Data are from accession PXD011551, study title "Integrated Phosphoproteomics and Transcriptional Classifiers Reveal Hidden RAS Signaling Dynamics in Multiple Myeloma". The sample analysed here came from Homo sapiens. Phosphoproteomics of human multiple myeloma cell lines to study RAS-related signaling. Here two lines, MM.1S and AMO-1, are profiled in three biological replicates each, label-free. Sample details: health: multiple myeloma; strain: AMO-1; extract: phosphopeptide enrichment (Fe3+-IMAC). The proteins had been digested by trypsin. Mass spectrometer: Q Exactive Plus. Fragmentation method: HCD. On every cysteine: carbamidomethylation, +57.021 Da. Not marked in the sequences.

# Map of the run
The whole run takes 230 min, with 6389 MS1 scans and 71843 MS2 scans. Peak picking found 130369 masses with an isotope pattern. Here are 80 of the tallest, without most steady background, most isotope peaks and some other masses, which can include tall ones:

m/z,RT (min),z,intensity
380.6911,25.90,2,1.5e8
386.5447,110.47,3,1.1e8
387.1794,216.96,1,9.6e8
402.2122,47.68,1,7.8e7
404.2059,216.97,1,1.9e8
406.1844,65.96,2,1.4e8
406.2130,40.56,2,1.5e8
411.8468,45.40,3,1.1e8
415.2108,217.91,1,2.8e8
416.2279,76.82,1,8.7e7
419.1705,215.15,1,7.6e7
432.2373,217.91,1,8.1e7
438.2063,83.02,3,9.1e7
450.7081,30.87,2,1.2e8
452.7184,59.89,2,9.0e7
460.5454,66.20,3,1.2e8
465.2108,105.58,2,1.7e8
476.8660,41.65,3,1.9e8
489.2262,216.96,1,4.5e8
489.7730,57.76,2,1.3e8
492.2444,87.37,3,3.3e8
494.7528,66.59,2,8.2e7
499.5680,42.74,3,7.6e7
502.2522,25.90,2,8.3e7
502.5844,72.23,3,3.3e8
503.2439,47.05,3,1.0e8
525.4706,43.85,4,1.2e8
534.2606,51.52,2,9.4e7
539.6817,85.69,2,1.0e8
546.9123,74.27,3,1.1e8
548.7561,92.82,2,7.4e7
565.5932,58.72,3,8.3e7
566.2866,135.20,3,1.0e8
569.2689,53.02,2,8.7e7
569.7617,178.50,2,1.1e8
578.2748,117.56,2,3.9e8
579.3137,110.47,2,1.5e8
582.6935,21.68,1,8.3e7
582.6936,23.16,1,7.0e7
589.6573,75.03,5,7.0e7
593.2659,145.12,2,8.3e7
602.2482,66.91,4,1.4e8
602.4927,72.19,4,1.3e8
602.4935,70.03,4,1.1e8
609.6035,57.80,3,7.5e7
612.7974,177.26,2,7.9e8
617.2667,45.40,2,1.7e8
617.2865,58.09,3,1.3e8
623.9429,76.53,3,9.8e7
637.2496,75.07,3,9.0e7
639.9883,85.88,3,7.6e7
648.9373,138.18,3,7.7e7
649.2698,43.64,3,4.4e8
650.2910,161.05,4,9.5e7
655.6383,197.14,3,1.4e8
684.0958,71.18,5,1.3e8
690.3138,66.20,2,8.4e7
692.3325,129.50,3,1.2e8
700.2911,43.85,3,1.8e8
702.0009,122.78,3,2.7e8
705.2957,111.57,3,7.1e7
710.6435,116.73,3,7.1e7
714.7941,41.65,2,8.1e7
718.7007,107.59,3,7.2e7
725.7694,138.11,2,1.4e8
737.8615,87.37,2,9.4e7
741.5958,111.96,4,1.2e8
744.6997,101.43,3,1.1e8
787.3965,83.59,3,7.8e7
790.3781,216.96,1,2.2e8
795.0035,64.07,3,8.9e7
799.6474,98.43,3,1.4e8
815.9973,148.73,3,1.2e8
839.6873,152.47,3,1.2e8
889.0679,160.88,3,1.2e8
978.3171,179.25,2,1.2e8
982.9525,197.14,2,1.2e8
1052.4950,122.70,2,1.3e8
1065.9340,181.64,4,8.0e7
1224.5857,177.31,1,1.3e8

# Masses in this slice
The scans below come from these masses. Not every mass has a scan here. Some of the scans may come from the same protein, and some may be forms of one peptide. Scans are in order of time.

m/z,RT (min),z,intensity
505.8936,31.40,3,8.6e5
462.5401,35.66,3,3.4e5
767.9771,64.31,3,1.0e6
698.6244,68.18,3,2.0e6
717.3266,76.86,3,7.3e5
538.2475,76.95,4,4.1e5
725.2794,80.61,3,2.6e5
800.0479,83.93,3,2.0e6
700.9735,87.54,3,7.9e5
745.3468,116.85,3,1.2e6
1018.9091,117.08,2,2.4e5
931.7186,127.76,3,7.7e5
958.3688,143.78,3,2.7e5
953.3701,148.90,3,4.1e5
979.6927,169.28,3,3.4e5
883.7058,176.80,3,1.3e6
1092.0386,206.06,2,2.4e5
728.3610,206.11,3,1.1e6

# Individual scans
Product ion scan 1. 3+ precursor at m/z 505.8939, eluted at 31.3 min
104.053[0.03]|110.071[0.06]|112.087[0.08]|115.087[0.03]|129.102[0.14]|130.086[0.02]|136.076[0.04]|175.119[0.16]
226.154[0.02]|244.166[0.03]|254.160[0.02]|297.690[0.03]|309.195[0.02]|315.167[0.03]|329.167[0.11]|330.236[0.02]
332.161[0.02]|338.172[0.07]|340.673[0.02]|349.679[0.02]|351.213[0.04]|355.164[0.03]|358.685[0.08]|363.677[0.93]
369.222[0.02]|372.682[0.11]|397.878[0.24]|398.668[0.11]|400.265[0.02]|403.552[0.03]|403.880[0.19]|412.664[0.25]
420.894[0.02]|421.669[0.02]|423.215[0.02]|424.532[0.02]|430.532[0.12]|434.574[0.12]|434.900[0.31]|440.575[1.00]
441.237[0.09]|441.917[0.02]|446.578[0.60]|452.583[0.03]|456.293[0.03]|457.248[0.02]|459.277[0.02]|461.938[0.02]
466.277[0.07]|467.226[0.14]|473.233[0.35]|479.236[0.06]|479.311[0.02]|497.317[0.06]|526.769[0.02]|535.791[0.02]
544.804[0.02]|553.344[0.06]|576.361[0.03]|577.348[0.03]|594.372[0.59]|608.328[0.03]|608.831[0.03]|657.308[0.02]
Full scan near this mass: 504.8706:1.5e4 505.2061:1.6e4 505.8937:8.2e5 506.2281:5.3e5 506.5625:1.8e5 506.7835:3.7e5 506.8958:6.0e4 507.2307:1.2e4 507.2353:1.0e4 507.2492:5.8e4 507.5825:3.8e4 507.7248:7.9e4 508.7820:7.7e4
Peaks accounted for: 244.17: y2, 400.27: y3, 497.32: y4, 594.37: y5, 297.69: y5++, 129.10: y1-H2O, 130.09: y1-NH3, 226.15: y2-H2O, 479.31: y4-H2O, 577.35: y5-NH3, 329.17: b6-H3PO4++, 412.66: b7-H3PO4++, 473.23: p-H3PO4+++, 351.21: int(PPR), 104.05: Imm-M, 112.09: Imm-R-NH3
Peptide call: S[Phospho]GMRSRS[Phospho]PPRPK, 45%; alternatively SGMRS[Phospho]RS[Phospho]PPRPK, 45%
Same sequence; the site is what is uncertain.

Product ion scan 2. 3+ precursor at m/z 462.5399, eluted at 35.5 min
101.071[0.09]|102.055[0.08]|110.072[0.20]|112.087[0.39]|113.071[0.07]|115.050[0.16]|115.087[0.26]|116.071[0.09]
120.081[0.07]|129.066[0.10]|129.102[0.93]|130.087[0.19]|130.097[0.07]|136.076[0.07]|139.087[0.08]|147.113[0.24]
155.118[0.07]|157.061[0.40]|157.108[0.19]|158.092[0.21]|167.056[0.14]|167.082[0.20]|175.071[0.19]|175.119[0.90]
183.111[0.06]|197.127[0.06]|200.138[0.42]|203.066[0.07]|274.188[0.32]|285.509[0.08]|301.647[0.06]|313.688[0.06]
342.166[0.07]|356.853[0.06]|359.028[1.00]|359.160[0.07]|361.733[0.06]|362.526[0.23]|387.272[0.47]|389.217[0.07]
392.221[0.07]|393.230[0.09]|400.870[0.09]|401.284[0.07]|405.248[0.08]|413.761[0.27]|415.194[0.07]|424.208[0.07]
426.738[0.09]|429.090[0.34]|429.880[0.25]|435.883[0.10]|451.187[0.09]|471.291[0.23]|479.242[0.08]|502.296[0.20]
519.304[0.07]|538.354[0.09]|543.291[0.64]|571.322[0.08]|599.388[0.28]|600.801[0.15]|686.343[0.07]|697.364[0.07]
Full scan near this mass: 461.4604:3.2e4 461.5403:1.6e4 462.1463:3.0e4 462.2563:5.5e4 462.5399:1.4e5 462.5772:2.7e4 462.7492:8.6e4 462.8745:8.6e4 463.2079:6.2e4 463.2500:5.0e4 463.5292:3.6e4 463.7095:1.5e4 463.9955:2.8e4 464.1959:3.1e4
Peaks accounted for: 175.12: y1, 274.19: y2, 387.27: y3, 502.30: y4, 203.07: b2, 301.65: b5++, 359.16: b6++, 157.11: y1-H2O, 158.09: y1-NH3, 571.32: y5-H3PO4, 686.34: y6-H3PO4, 479.24: y8-H3PO4++, 543.29: y9-H3PO4++, 600.80: y10-H3PO4++, 451.19: b8-H3PO4++, 175.07: a2, 429.88: p-H3PO4+++, 112.09: Imm-R-NH3
Peptide call: SDKRDDS[Phospho]DLVR, 99%

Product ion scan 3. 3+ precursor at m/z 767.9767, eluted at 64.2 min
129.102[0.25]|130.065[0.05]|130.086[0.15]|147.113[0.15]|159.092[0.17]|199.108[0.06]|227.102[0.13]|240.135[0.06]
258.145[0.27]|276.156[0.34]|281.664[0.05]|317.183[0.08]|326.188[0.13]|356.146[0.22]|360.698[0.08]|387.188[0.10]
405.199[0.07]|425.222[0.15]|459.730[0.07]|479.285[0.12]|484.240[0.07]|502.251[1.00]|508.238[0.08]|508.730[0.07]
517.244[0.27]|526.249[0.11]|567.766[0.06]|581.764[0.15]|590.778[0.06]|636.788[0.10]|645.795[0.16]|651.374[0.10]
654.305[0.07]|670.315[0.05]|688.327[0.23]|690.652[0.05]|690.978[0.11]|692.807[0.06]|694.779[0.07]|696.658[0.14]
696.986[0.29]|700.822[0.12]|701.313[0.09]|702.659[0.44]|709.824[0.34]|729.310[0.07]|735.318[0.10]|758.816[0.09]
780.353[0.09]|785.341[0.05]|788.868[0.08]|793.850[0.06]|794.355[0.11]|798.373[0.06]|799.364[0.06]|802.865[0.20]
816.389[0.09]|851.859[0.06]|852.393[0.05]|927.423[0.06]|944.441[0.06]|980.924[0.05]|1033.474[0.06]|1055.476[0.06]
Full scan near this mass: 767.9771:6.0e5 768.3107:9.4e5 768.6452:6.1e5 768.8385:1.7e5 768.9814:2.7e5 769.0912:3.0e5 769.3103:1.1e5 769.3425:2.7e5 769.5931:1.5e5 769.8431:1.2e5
Peaks accounted for: 147.11: y1, 276.16: y2, 405.20: y3, 502.25: y4, 688.33: y5, 816.39: y6, 944.44: y7, 479.29: b4, 651.37: b6, 326.19: b6++, 129.10: y1-H2O, 130.09: y1-NH3, 258.15: y2-H2O, 387.19: y3-H2O, 484.24: y4-H2O, 670.32: y5-H2O, 798.37: y6-H2O, 799.36: y6-NH3, 927.42: y7-NH3, 1055.48: y8-H2O, 281.66: b5-H2O++, 317.18: b6-H2O++, 360.70: b7-H3PO4++, 425.22: b8-H3PO4++, 694.78: b12-H3PO4++, 758.82: b13-H3PO4++, 851.86: b14-H3PO4++, 735.32: p-H3PO4+++, 199.11: int(PE-CO), 227.10: int(PE), 356.15: int(PEE), 159.09: Imm-W
Peptide call: KRGHTAS[Phospho]ES[Phospho]DEQQWPEEK, 65%; alternatively KRGHT[Phospho]ASES[Phospho]DEQQWPEEK, 35%
Same sequence; the site is what is uncertain.

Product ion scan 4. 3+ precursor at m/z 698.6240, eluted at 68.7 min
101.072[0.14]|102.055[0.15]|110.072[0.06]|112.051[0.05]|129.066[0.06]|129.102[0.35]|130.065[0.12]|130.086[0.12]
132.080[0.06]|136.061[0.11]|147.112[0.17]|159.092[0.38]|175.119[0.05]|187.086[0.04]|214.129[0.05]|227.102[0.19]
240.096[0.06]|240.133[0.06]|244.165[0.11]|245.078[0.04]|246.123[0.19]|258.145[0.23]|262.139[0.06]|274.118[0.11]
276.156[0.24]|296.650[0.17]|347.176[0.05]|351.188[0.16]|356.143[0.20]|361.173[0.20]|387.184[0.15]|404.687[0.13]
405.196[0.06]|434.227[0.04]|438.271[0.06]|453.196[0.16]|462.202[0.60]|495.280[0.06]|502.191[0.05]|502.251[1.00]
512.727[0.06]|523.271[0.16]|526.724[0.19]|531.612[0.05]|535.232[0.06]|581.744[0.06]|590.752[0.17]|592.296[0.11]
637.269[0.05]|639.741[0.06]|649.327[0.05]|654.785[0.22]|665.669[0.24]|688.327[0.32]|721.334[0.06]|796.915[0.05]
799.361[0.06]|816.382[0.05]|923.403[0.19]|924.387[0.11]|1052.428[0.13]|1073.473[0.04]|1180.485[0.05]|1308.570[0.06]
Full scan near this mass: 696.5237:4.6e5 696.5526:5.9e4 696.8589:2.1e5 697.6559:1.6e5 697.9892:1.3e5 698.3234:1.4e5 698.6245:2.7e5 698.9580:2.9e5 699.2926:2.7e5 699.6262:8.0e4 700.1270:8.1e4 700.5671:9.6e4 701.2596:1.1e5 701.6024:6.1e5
Peaks accounted for: 147.11: y1, 276.16: y2, 405.20: y3, 502.25: y4, 688.33: y5, 816.38: y6, 1073.47: y8, 214.13: b2, 351.19: b3, 523.27: b5, 262.14: b5++, 639.74: b11++, 129.10: y1-H2O, 130.09: y1-NH3, 258.15: y2-H2O, 387.18: y3-H2O, 799.36: y6-NH3, 434.23: b4-H2O, 592.30: b6-H3PO4, 296.65: b6-H3PO4++, 721.33: b7-H3PO4, 361.17: b7-H3PO4++, 404.69: b8-H3PO4++, 923.40: b9-H3PO4, 462.20: b9-H3PO4++, 502.19: b9-H2O++, 1052.43: b10-H3PO4, 526.72: b10-H3PO4++, 1180.49: b11-H3PO4, 590.75: b11-H3PO4++, 1308.57: b12-H3PO4, 654.79: b12-H3PO4++, 495.28: a5, 227.10: int(PE), 245.08: int(DE), 356.14: int(PEE), 101.07: Imm-Q, 102.06: Imm-E, 110.07: Imm-H, 159.09: Imm-W
Peptide call: RGHTAS[Phospho]ESDEQQWPEEK, 95%

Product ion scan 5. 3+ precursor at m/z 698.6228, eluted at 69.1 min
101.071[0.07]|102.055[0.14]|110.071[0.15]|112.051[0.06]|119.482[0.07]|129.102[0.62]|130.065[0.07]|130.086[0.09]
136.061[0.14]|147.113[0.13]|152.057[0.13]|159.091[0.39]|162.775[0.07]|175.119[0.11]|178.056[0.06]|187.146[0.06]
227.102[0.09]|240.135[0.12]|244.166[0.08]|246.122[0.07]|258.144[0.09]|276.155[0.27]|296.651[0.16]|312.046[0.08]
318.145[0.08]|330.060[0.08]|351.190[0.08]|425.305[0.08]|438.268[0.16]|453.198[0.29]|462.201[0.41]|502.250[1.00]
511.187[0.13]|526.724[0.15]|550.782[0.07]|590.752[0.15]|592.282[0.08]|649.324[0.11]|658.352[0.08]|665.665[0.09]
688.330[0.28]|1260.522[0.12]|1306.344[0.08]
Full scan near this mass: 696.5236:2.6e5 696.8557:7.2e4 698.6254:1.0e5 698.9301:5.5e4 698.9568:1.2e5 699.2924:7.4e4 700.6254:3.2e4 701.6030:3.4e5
The same precursor as scan 4 and at about the same time. Recurring here: that scan's b3, y1, y2, y4 and y5.
Peaks accounted for: 147.11: y1, 276.16: y2, 502.25: y4, 688.33: y5, 351.19: b3, 511.19: b9++, 129.10: y1-H2O, 130.09: y1-NH3, 258.14: y2-H2O, 296.65: b6-H3PO4++, 462.20: b9-H3PO4++, 526.72: b10-H3PO4++, 590.75: b11-H3PO4++, 227.10: int(PE), 101.07: Imm-Q, 102.06: Imm-E, 110.07: Imm-H, 159.09: Imm-W
Peptide call: RGHTAS[Phospho]ESDEQQWPEEK, 60%; alternatively RGHT[Phospho]ASESDEQQWPEEK, 30%; alternatively RGHTASES[Phospho]DEQQWPEEK, 5%
Same sequence; the site is what is uncertain.

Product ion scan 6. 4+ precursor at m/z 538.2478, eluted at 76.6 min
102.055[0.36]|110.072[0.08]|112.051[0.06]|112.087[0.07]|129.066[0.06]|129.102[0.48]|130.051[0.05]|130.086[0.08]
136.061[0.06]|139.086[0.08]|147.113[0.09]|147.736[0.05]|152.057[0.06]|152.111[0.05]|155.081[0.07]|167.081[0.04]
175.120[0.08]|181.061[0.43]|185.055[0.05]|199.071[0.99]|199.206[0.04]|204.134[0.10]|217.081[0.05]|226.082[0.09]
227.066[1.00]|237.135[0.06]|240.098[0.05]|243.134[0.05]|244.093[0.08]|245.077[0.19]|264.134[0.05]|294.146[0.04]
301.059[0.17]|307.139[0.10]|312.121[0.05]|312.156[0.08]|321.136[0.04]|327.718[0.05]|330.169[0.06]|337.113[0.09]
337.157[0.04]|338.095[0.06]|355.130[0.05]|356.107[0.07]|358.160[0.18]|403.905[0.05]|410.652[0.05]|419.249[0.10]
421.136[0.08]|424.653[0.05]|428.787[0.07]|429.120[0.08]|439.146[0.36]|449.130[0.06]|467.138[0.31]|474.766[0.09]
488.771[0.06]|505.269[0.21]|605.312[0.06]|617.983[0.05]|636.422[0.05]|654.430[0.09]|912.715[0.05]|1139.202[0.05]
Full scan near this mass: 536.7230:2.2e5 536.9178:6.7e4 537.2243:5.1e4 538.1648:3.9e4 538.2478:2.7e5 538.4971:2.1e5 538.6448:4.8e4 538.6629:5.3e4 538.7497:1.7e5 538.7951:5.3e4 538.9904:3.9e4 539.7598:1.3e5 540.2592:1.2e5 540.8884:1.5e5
Peaks accounted for: 147.11: y1, 204.13: y2, 654.43: y6, 327.72: y6++, 245.08: b2, 358.16: b3, 129.10: y1-H2O, 130.09: y1-NH3, 419.25: y8-H3PO4++, 605.31: y11-H3PO4++, 227.07: b2-H2O, 102.06: a1, 217.08: a2, 330.17: a3
Peptide call: EDILENEDEQNS[Phospho]PPKKGK, 90%

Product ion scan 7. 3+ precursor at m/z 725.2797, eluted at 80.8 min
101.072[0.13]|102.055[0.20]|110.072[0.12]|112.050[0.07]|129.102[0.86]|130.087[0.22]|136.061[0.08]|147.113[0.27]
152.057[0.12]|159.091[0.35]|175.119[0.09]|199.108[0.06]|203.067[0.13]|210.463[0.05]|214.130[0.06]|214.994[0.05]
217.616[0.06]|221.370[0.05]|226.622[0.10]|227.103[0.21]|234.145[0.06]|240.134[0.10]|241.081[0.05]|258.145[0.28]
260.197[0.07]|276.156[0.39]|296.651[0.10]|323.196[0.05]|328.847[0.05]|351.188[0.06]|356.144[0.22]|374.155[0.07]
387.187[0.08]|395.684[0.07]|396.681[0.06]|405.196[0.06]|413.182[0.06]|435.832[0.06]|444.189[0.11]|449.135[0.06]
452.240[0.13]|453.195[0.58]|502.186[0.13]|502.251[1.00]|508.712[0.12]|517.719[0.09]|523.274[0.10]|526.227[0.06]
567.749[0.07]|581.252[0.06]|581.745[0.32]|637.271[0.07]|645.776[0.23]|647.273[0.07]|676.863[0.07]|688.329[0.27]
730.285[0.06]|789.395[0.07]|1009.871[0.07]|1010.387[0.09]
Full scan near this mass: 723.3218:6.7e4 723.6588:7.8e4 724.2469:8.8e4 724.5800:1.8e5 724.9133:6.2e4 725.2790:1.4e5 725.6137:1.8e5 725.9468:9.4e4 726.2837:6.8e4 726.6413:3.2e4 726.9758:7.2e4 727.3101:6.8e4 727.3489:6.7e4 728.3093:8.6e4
Compared with scan 4, the neutral mass is about 79.97 Da heavier. The peaks in common include that scan's b2, b3, b5, y1, y2, y3, y4 and y5.
Peaks accounted for: 147.11: y1, 276.16: y2, 405.20: y3, 502.25: y4, 688.33: y5, 214.13: b2, 351.19: b3, 452.24: b4, 226.62: b4++, 523.27: b5, 129.10: y1-H2O, 130.09: y1-NH3, 258.15: y2-H2O, 387.19: y3-H2O, 217.62: b4-H2O++, 296.65: b6-H3PO4++, 502.19: b9-H3PO4++, 323.20: a3, 199.11: int(PE-CO), 227.10: int(PE), 356.14: int(PEE), 413.18: int(WPE), 101.07: Imm-Q, 102.06: Imm-E, 110.07: Imm-H, 159.09: Imm-W
Peptide call: RGHTAS[Phospho]ES[Phospho]DEQQWPEEK, 98%

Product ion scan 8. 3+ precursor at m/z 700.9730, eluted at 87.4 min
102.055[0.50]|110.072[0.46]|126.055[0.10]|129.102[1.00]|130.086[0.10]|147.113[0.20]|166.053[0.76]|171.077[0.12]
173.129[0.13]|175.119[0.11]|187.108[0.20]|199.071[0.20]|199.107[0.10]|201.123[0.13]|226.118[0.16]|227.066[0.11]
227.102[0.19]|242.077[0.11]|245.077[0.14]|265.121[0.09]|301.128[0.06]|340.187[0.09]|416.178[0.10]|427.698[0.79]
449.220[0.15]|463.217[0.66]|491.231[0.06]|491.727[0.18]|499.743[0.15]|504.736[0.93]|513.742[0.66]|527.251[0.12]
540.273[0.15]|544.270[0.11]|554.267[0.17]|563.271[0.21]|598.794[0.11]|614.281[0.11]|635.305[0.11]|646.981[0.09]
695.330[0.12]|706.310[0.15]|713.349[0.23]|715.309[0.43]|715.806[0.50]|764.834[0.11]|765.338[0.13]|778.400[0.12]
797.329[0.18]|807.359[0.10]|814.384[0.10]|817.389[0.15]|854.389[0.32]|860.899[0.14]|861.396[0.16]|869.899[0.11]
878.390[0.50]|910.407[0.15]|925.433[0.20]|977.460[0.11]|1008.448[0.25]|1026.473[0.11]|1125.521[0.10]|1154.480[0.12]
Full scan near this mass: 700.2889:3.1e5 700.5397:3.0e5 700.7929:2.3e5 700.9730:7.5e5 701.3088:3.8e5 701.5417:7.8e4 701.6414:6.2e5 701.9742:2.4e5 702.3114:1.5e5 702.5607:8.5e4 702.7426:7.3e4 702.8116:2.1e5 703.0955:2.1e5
Peaks accounted for: 166.05: y1, 265.12: y2, 301.13: b2, 854.39: b8, 427.70: b8++, 925.43: b9, 463.22: b9++, 1026.47: b10, 513.74: b10++, 563.27: b11++, 598.79: b12++, 201.12: y2-CH4SO, 807.36: y7-H3PO4, 878.39: y8-H3PO4, 977.46: y9-H3PO4, 504.74: b10-H2O++, 554.27: b11-H2O++, 187.11: int(SV), 226.12: int(GPA), 102.06: Imm-E, 110.07: Imm-H
Peptide call: HYRGPAGDATVAS[Phospho]EKESVM[Oxidation], 55%; alternatively HYRGPAGDATVASEKES[Phospho]VM[Oxidation], 35%
Same sequence; the site is what is uncertain.

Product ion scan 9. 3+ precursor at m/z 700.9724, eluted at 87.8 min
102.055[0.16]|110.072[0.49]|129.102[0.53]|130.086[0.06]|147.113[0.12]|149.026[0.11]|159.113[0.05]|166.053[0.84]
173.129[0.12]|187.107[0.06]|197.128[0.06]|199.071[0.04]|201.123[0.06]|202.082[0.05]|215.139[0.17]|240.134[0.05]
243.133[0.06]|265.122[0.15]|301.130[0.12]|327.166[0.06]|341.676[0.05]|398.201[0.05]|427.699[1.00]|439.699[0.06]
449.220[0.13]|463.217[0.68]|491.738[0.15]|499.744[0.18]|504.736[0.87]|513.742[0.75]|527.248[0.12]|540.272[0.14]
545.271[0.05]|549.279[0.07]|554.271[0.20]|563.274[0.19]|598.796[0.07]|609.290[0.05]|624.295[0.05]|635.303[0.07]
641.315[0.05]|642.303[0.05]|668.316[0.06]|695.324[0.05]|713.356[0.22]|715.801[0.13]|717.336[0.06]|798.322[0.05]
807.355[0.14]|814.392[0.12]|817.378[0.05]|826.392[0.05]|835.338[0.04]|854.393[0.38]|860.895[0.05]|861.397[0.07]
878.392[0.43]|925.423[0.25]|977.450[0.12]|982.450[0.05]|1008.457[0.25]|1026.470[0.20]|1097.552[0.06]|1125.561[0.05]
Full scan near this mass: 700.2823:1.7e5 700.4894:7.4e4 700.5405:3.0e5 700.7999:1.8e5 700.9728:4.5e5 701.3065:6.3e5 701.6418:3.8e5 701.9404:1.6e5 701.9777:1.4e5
Peaks accounted for: 166.05: y1, 265.12: y2, 609.29: y5, 301.13: b2, 341.68: b6++, 854.39: b8, 427.70: b8++, 925.42: b9, 463.22: b9++, 1026.47: b10, 513.74: b10++, 563.27: b11++, 598.80: b12++, 201.12: y2-CH4SO, 807.36: y7-H3PO4, 878.39: y8-H3PO4, 439.70: y8-H3PO4++, 977.45: y9-H3PO4, 1008.46: b10-H2O, 504.74: b10-H2O++, 554.27: b11-H2O++, 826.39: b16-H3PO4++, 668.32: p-H3PO4+++, 159.11: int(SV-CO), 187.11: int(SV), 102.06: Imm-E, 110.07: Imm-H
Peptide call: HYRGPAGDATVAS[Phospho]EKESVM[Oxidation], 95%

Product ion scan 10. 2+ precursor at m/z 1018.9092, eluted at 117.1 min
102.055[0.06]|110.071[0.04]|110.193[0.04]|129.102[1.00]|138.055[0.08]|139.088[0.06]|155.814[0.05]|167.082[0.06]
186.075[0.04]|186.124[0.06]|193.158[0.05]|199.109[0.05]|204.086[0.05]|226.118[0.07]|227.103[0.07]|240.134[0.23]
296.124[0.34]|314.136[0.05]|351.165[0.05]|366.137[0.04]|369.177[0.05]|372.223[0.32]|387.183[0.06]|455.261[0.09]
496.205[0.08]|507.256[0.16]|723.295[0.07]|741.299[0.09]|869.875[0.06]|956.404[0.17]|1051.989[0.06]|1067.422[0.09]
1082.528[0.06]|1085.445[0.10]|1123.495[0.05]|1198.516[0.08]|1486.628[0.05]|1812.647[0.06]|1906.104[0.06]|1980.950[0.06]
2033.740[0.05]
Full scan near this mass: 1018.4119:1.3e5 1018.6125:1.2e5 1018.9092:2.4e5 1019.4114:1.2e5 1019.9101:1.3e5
Peaks accounted for: 372.22: y3, 956.40: y8, 1085.45: y9, 1198.52: y10, 129.10: y1-H2O, 455.26: y4-H3PO4, 1067.42: y9-H2O, 869.88: y16-H3PO4++, 496.21: b5-H3PO4, 741.30: b8-H3PO4, 296.12: int(PES-H2O), 314.14: int(PES), 102.06: Imm-E
Peptide call: AES[Phospho]PESSAIESTQST[Phospho]PQK, 65%; alternatively AES[Phospho]PESSAIESTQS[Phospho]TPQK, 5%; alternatively AESPES[Phospho]SAIESTQST[Phospho]PQK, 5%; alternatively AESPESS[Phospho]AIESTQST[Phospho]PQK, 5%
Same sequence; the site is what is uncertain.

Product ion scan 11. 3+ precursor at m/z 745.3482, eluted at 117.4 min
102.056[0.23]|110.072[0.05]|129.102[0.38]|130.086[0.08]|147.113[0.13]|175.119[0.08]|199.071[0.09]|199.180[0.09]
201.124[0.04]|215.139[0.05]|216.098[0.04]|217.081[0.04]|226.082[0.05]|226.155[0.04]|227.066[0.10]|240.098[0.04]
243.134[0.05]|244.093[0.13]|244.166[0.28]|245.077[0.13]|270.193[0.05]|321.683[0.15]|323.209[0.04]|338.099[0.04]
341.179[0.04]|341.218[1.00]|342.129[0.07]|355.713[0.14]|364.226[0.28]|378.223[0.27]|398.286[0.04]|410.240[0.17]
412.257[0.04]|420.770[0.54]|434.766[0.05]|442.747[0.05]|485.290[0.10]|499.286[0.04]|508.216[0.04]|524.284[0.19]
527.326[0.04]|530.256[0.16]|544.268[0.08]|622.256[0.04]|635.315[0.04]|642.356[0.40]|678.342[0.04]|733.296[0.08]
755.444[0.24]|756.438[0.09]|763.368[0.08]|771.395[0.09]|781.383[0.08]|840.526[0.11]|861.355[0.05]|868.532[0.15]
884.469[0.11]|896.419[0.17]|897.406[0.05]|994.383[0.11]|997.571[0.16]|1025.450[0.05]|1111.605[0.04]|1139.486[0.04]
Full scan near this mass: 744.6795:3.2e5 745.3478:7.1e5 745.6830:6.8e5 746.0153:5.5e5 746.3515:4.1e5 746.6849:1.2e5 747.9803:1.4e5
Peaks accounted for: 147.11: y1, 244.17: y2, 341.22: y3, 508.22: y4, 622.26: y5, 994.38: y8, 270.19: b2, 398.29: b3, 527.33: b4, 642.36: b5, 321.68: b5++, 755.44: b6, 378.22: b6++, 868.53: b7, 434.77: b7++, 997.57: b8, 499.29: b8++, 1111.61: b9, 678.34: b11++, 129.10: y1-H2O, 130.09: y1-NH3, 226.16: y2-H2O, 323.21: y3-H2O, 410.24: y4-H3PO4, 524.28: y5-H3PO4, 733.30: y6-NH3, 781.38: y7-H3PO4, 861.36: y7-H2O, 896.42: y8-H3PO4, 1025.45: y9-H3PO4, 1139.49: y10-H3PO4, 840.53: a7, 215.14: int(LE-CO), 216.10: int(EN-CO), 217.08: int(ED-CO), 226.08: int(EN-H2O), 227.07: int(ED-H2O), 243.13: int(LE), 244.09: int(EN), 245.08: int(ED), 102.06: Imm-E
Peptide call: RLKEDILENEDEQNS[Phospho]PPK, 99%

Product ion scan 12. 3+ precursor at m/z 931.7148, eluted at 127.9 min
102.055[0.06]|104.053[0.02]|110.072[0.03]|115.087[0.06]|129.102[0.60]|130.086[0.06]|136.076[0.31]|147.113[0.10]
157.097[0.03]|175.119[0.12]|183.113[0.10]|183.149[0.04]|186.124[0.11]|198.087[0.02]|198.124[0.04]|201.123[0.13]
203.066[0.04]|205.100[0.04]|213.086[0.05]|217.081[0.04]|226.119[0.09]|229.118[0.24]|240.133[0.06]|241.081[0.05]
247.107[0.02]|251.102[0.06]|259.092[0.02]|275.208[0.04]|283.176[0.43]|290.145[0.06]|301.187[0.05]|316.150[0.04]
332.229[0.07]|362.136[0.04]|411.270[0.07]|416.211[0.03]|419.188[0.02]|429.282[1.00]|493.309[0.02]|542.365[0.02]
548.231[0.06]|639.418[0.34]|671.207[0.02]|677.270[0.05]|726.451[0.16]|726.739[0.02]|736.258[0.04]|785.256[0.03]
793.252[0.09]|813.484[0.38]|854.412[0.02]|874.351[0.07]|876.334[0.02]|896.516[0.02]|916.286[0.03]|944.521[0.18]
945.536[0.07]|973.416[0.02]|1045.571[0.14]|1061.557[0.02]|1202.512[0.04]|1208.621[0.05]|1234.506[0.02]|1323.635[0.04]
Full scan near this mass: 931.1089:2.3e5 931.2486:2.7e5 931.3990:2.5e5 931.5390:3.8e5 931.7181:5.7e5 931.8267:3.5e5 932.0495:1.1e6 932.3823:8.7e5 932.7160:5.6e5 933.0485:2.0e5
Peaks accounted for: 147.11: y1, 275.21: y2, 332.23: y3, 429.28: y4, 542.37: y5, 639.42: y6, 726.45: y7, 813.48: y8, 944.52: y9, 1045.57: y10, 229.12: b2, 316.15: b3, 793.25: b13++, 129.10: y1-H2O, 130.09: y1-NH3, 411.27: y4-H2O, 726.74: b12-H2O++, 201.12: a2, 186.12: int(GK), 203.07: int(DS), 217.08: int(SE), 283.18: int(PGK), 102.06: Imm-E, 104.05: Imm-M, 110.07: Imm-H, 136.08: Imm-Y
Peptide call: LDSSEM[Oxidation]DHS[Phospho]ENEDYTMSSPLPGKK, 50%; alternatively LDSS[Phospho]EM[Oxidation]DHSENEDYTMSSPLPGKK, 45%
Same sequence; the site is what is uncertain.

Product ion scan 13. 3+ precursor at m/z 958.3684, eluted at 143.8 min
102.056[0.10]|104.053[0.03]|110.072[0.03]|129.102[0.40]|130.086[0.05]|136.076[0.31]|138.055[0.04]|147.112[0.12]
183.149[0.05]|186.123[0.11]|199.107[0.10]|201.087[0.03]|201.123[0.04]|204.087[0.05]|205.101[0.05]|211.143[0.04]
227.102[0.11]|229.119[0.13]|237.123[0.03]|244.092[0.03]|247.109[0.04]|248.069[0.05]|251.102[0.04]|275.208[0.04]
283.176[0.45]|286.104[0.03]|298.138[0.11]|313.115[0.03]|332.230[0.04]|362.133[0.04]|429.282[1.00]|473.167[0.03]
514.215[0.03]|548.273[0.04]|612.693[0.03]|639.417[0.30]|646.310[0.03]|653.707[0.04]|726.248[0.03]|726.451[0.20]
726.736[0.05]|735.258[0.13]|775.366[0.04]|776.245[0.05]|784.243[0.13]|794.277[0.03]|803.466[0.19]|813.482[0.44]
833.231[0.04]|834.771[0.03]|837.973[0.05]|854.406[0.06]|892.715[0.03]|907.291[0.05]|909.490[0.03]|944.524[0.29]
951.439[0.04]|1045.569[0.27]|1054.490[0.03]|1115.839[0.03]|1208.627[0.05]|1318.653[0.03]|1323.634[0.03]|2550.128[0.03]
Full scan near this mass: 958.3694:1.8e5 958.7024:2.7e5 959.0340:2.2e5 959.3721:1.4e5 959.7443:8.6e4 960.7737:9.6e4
Peaks accounted for: 147.11: y1, 275.21: y2, 332.23: y3, 429.28: y4, 639.42: y6, 726.45: y7, 813.48: y8, 944.52: y9, 1045.57: y10, 1208.63: y11, 229.12: b2, 833.23: b13++, 129.10: y1-H2O, 130.09: y1-NH3, 775.37: y14-NH3++, 951.44: y17-H3PO4++, 298.14: b3-H3PO4, 514.22: b5-H3PO4, 726.74: b12-H3PO4++, 784.24: b13-H3PO4++, 201.12: a2, 183.15: int(PL-CO), 186.12: int(GK), 211.14: int(PL), 244.09: int(EN), 283.18: int(PGK), 102.06: Imm-E, 104.05: Imm-M, 110.07: Imm-H, 136.08: Imm-Y
Peptide call: LDS[Phospho]SEM[Oxidation]DHS[Phospho]ENEDYTMSSPLPGKK, 70%; alternatively LDSS[Phospho]EM[Oxidation]DHS[Phospho]ENEDYTMSSPLPGKK, 25%
Same sequence; the site is what is uncertain.

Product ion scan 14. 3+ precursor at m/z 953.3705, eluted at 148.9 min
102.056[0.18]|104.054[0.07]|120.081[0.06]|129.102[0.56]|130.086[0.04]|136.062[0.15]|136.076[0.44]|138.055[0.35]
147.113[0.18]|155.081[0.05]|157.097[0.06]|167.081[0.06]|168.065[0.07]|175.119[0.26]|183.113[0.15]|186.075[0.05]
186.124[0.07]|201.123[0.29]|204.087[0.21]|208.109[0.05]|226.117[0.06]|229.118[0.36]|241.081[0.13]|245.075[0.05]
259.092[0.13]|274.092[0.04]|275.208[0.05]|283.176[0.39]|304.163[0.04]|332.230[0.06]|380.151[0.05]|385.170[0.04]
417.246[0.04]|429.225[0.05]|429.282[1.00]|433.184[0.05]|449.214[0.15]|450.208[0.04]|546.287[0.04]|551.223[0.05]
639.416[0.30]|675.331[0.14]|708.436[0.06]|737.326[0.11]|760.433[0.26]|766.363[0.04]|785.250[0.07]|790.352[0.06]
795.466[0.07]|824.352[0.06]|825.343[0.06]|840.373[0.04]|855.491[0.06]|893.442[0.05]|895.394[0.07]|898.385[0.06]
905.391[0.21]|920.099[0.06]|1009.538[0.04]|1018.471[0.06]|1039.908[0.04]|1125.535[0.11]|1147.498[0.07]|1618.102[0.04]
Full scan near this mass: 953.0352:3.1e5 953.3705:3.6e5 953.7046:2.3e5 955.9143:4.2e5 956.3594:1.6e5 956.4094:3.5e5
Peaks accounted for: 147.11: y1, 275.21: y2, 332.23: y3, 429.28: y4, 639.42: y6, 893.44: y8, 1125.54: y10, 229.12: b2, 785.25: b13++, 129.10: y1-H2O, 130.09: y1-NH3, 708.44: y7-H3PO4, 795.47: y8-H3PO4, 385.17: b4-H2O, 201.12: a2, 283.18: int(PGK), 102.06: Imm-E, 104.05: Imm-M, 136.08: Imm-Y
Peptide call: LDSSEMDHS[Phospho]ENEDYTMSS[Phospho]PLPGKK at M+1, 25%; alternatively LDSSEMDHSENEDY[Phospho]TMSS[Phospho]PLPGKK at M+1, 25%; alternatively LDSS[Phospho]EMDHSENEDYTMSS[Phospho]PLPGKK at M+1, 20%; alternatively LDS[Phospho]SEMDHSENEDYTMSS[Phospho]PLPGKK at M+1, 10%
Same sequence; the site is what is uncertain.

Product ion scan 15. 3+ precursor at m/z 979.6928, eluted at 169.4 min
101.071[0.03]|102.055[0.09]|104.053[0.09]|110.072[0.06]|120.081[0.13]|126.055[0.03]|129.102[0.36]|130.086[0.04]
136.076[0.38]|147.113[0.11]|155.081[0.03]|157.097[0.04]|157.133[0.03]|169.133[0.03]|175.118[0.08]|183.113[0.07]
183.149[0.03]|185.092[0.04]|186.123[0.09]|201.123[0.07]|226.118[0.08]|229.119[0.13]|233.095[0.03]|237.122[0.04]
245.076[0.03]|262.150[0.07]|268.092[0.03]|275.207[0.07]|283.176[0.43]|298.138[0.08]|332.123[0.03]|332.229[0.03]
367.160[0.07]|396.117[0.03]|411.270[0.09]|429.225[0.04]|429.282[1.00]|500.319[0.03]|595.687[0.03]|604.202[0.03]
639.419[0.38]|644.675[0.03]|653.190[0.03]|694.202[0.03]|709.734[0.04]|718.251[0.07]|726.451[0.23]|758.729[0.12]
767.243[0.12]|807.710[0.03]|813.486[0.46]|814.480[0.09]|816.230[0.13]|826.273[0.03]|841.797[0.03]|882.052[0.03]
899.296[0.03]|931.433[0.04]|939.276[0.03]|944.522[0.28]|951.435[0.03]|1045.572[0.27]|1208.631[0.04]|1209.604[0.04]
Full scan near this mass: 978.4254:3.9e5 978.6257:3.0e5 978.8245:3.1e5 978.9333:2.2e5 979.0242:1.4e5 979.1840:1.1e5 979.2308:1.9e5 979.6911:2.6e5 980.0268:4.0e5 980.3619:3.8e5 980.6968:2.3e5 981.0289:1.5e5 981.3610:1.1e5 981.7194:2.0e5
Peaks accounted for: 147.11: y1, 275.21: y2, 332.23: y3, 429.28: y4, 639.42: y6, 726.45: y7, 813.49: y8, 944.52: y9, 1045.57: y10, 1208.63: y11, 229.12: b2, 396.12: b3, 807.71: b12++, 129.10: y1-H2O, 130.09: y1-NH3, 411.27: y4-H2O, 951.44: y17-H3PO4++, 298.14: b3-H3PO4, 694.20: b11-H3PO4++, 816.23: b13-H3PO4++, 201.12: a2, 155.08: int(PG), 157.10: int(SP-CO), 185.09: int(SP), 186.12: int(GK), 233.10: int(TM), 245.08: int(ED), 283.18: int(PGK), 102.06: Imm-E, 104.05: Imm-M, 110.07: Imm-H, 136.08: Imm-Y
Peptide call: LDS[Phospho]S[Phospho]EMDHS[Phospho]ENEDYTMSSPLPGKK, 98%

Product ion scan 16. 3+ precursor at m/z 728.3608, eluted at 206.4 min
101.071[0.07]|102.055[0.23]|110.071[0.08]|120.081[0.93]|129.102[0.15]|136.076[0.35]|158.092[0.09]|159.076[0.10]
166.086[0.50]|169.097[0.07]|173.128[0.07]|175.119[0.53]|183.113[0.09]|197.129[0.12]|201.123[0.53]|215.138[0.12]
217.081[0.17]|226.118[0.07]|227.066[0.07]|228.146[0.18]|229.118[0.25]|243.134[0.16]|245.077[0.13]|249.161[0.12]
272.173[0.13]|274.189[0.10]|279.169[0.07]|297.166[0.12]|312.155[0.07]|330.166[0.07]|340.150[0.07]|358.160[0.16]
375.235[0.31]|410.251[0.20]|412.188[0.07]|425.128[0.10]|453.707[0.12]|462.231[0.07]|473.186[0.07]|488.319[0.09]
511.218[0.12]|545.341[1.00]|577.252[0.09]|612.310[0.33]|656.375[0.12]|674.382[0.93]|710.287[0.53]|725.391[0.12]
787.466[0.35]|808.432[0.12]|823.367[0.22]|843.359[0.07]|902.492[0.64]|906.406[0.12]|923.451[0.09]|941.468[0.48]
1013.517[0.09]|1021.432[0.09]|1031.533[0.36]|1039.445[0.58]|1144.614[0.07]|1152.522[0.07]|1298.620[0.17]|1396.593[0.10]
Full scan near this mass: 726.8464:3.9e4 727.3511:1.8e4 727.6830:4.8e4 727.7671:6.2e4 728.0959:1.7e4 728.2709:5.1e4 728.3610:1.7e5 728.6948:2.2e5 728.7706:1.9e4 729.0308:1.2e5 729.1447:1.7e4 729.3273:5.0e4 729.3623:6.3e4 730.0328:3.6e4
Peaks accounted for: 175.12: y1, 274.19: y2, 375.24: y3, 488.32: y4, 545.34: y5, 674.38: y6, 787.47: y7, 902.49: y8, 1031.53: y9, 1144.61: y10, 228.15: b2, 710.29: b6, 823.37: b7, 412.19: b7++, 1039.45: b9, 1152.52: b10, 1396.59: b12, 158.09: y1-NH3, 656.38: y6-H2O, 1013.52: y9-H2O, 297.17: b3-H3PO4, 410.25: b4-H3PO4, 577.25: b5-H2O, 612.31: b6-H3PO4, 725.39: b7-H3PO4, 906.41: b8-H2O, 453.71: b8-H2O++, 941.47: b9-H3PO4, 1021.43: b9-H2O, 511.22: b9-H2O++, 1298.62: b12-H3PO4, 173.13: int(LS-CO), 183.11: int(LS-H2O), 197.13: int(LT-H2O), 201.12: int(LS), 215.14: int(LT), 217.08: int(TD), 227.07: int(ED-H2O), 229.12: int(DL), 243.13: int(LE), 245.08: int(ED), 312.16: int(DLT-H2O), 330.17: int(DLT), 340.15: int(DLE-H2O), 358.16: int(DLE), 473.19: int(DLED), 102.06: Imm-E
Peptide call: RAS[Phospho]LSDLTDLEDIEGLTVR, 98%

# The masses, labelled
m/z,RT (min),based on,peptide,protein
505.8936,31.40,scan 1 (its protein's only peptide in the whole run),S[Phospho]GMRSRS[Phospho]PPRPK (site uncertain),CACTIN (rests on one peptide)
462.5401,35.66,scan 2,SDKRDDS[Phospho]DLVR,PDS5B
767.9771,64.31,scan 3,KRGHTAS[Phospho]ES[Phospho]DEQQWPEEK (site uncertain),PDS5B
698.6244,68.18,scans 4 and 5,RGHTAS[Phospho]ESDEQQWPEEK,PDS5B
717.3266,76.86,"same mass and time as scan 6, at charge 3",EDILENEDEQNS[Phospho]PPKKGK,PDS5B
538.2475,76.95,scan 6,EDILENEDEQNS[Phospho]PPKKGK,PDS5B
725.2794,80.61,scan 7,RGHTAS[Phospho]ES[Phospho]DEQQWPEEK,PDS5B
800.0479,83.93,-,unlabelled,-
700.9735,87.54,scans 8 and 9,HYRGPAGDATVAS[Phospho]EKESVM[Oxidation],SLC1A5
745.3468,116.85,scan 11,RLKEDILENEDEQNS[Phospho]PPK,PDS5B
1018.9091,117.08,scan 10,AES[Phospho]PESSAIESTQST[Phospho]PQK (site uncertain),PDS5B
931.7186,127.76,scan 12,LDSSEM[Oxidation]DHS[Phospho]ENEDYTMSSPLPGKK (site uncertain),PDS5B
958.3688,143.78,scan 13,LDS[Phospho]SEM[Oxidation]DHS[Phospho]ENEDYTMSSPLPGKK (site uncertain),PDS5B
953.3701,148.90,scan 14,LDSSEMDHS[Phospho]ENEDYTMSS[Phospho]PLPGKK at M+1 (only a guess),"PDS5B, if the peptide is right"
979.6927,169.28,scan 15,LDS[Phospho]S[Phospho]EMDHS[Phospho]ENEDYTMSSPLPGKK,PDS5B
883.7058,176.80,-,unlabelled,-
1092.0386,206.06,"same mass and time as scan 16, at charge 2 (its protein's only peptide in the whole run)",RAS[Phospho]LSDLTDLEDIEGLTVR,RFFL (rests on one peptide)
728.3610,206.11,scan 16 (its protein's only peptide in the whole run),RAS[Phospho]LSDLTDLEDIEGLTVR,RFFL (rests on one peptide)

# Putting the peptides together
- Scans 2, 3, 4, 5, 6, 7, 10, 11, 12, 13 and 15: 7 peptides of Sister chromatid cohesion protein PDS5 homolog B (PDS5B, Q9NTI5). These scans cover residues 1174-1208, 1251-1289 and 1356-1373 of its 1447 residues. Scan 14 may belong here too.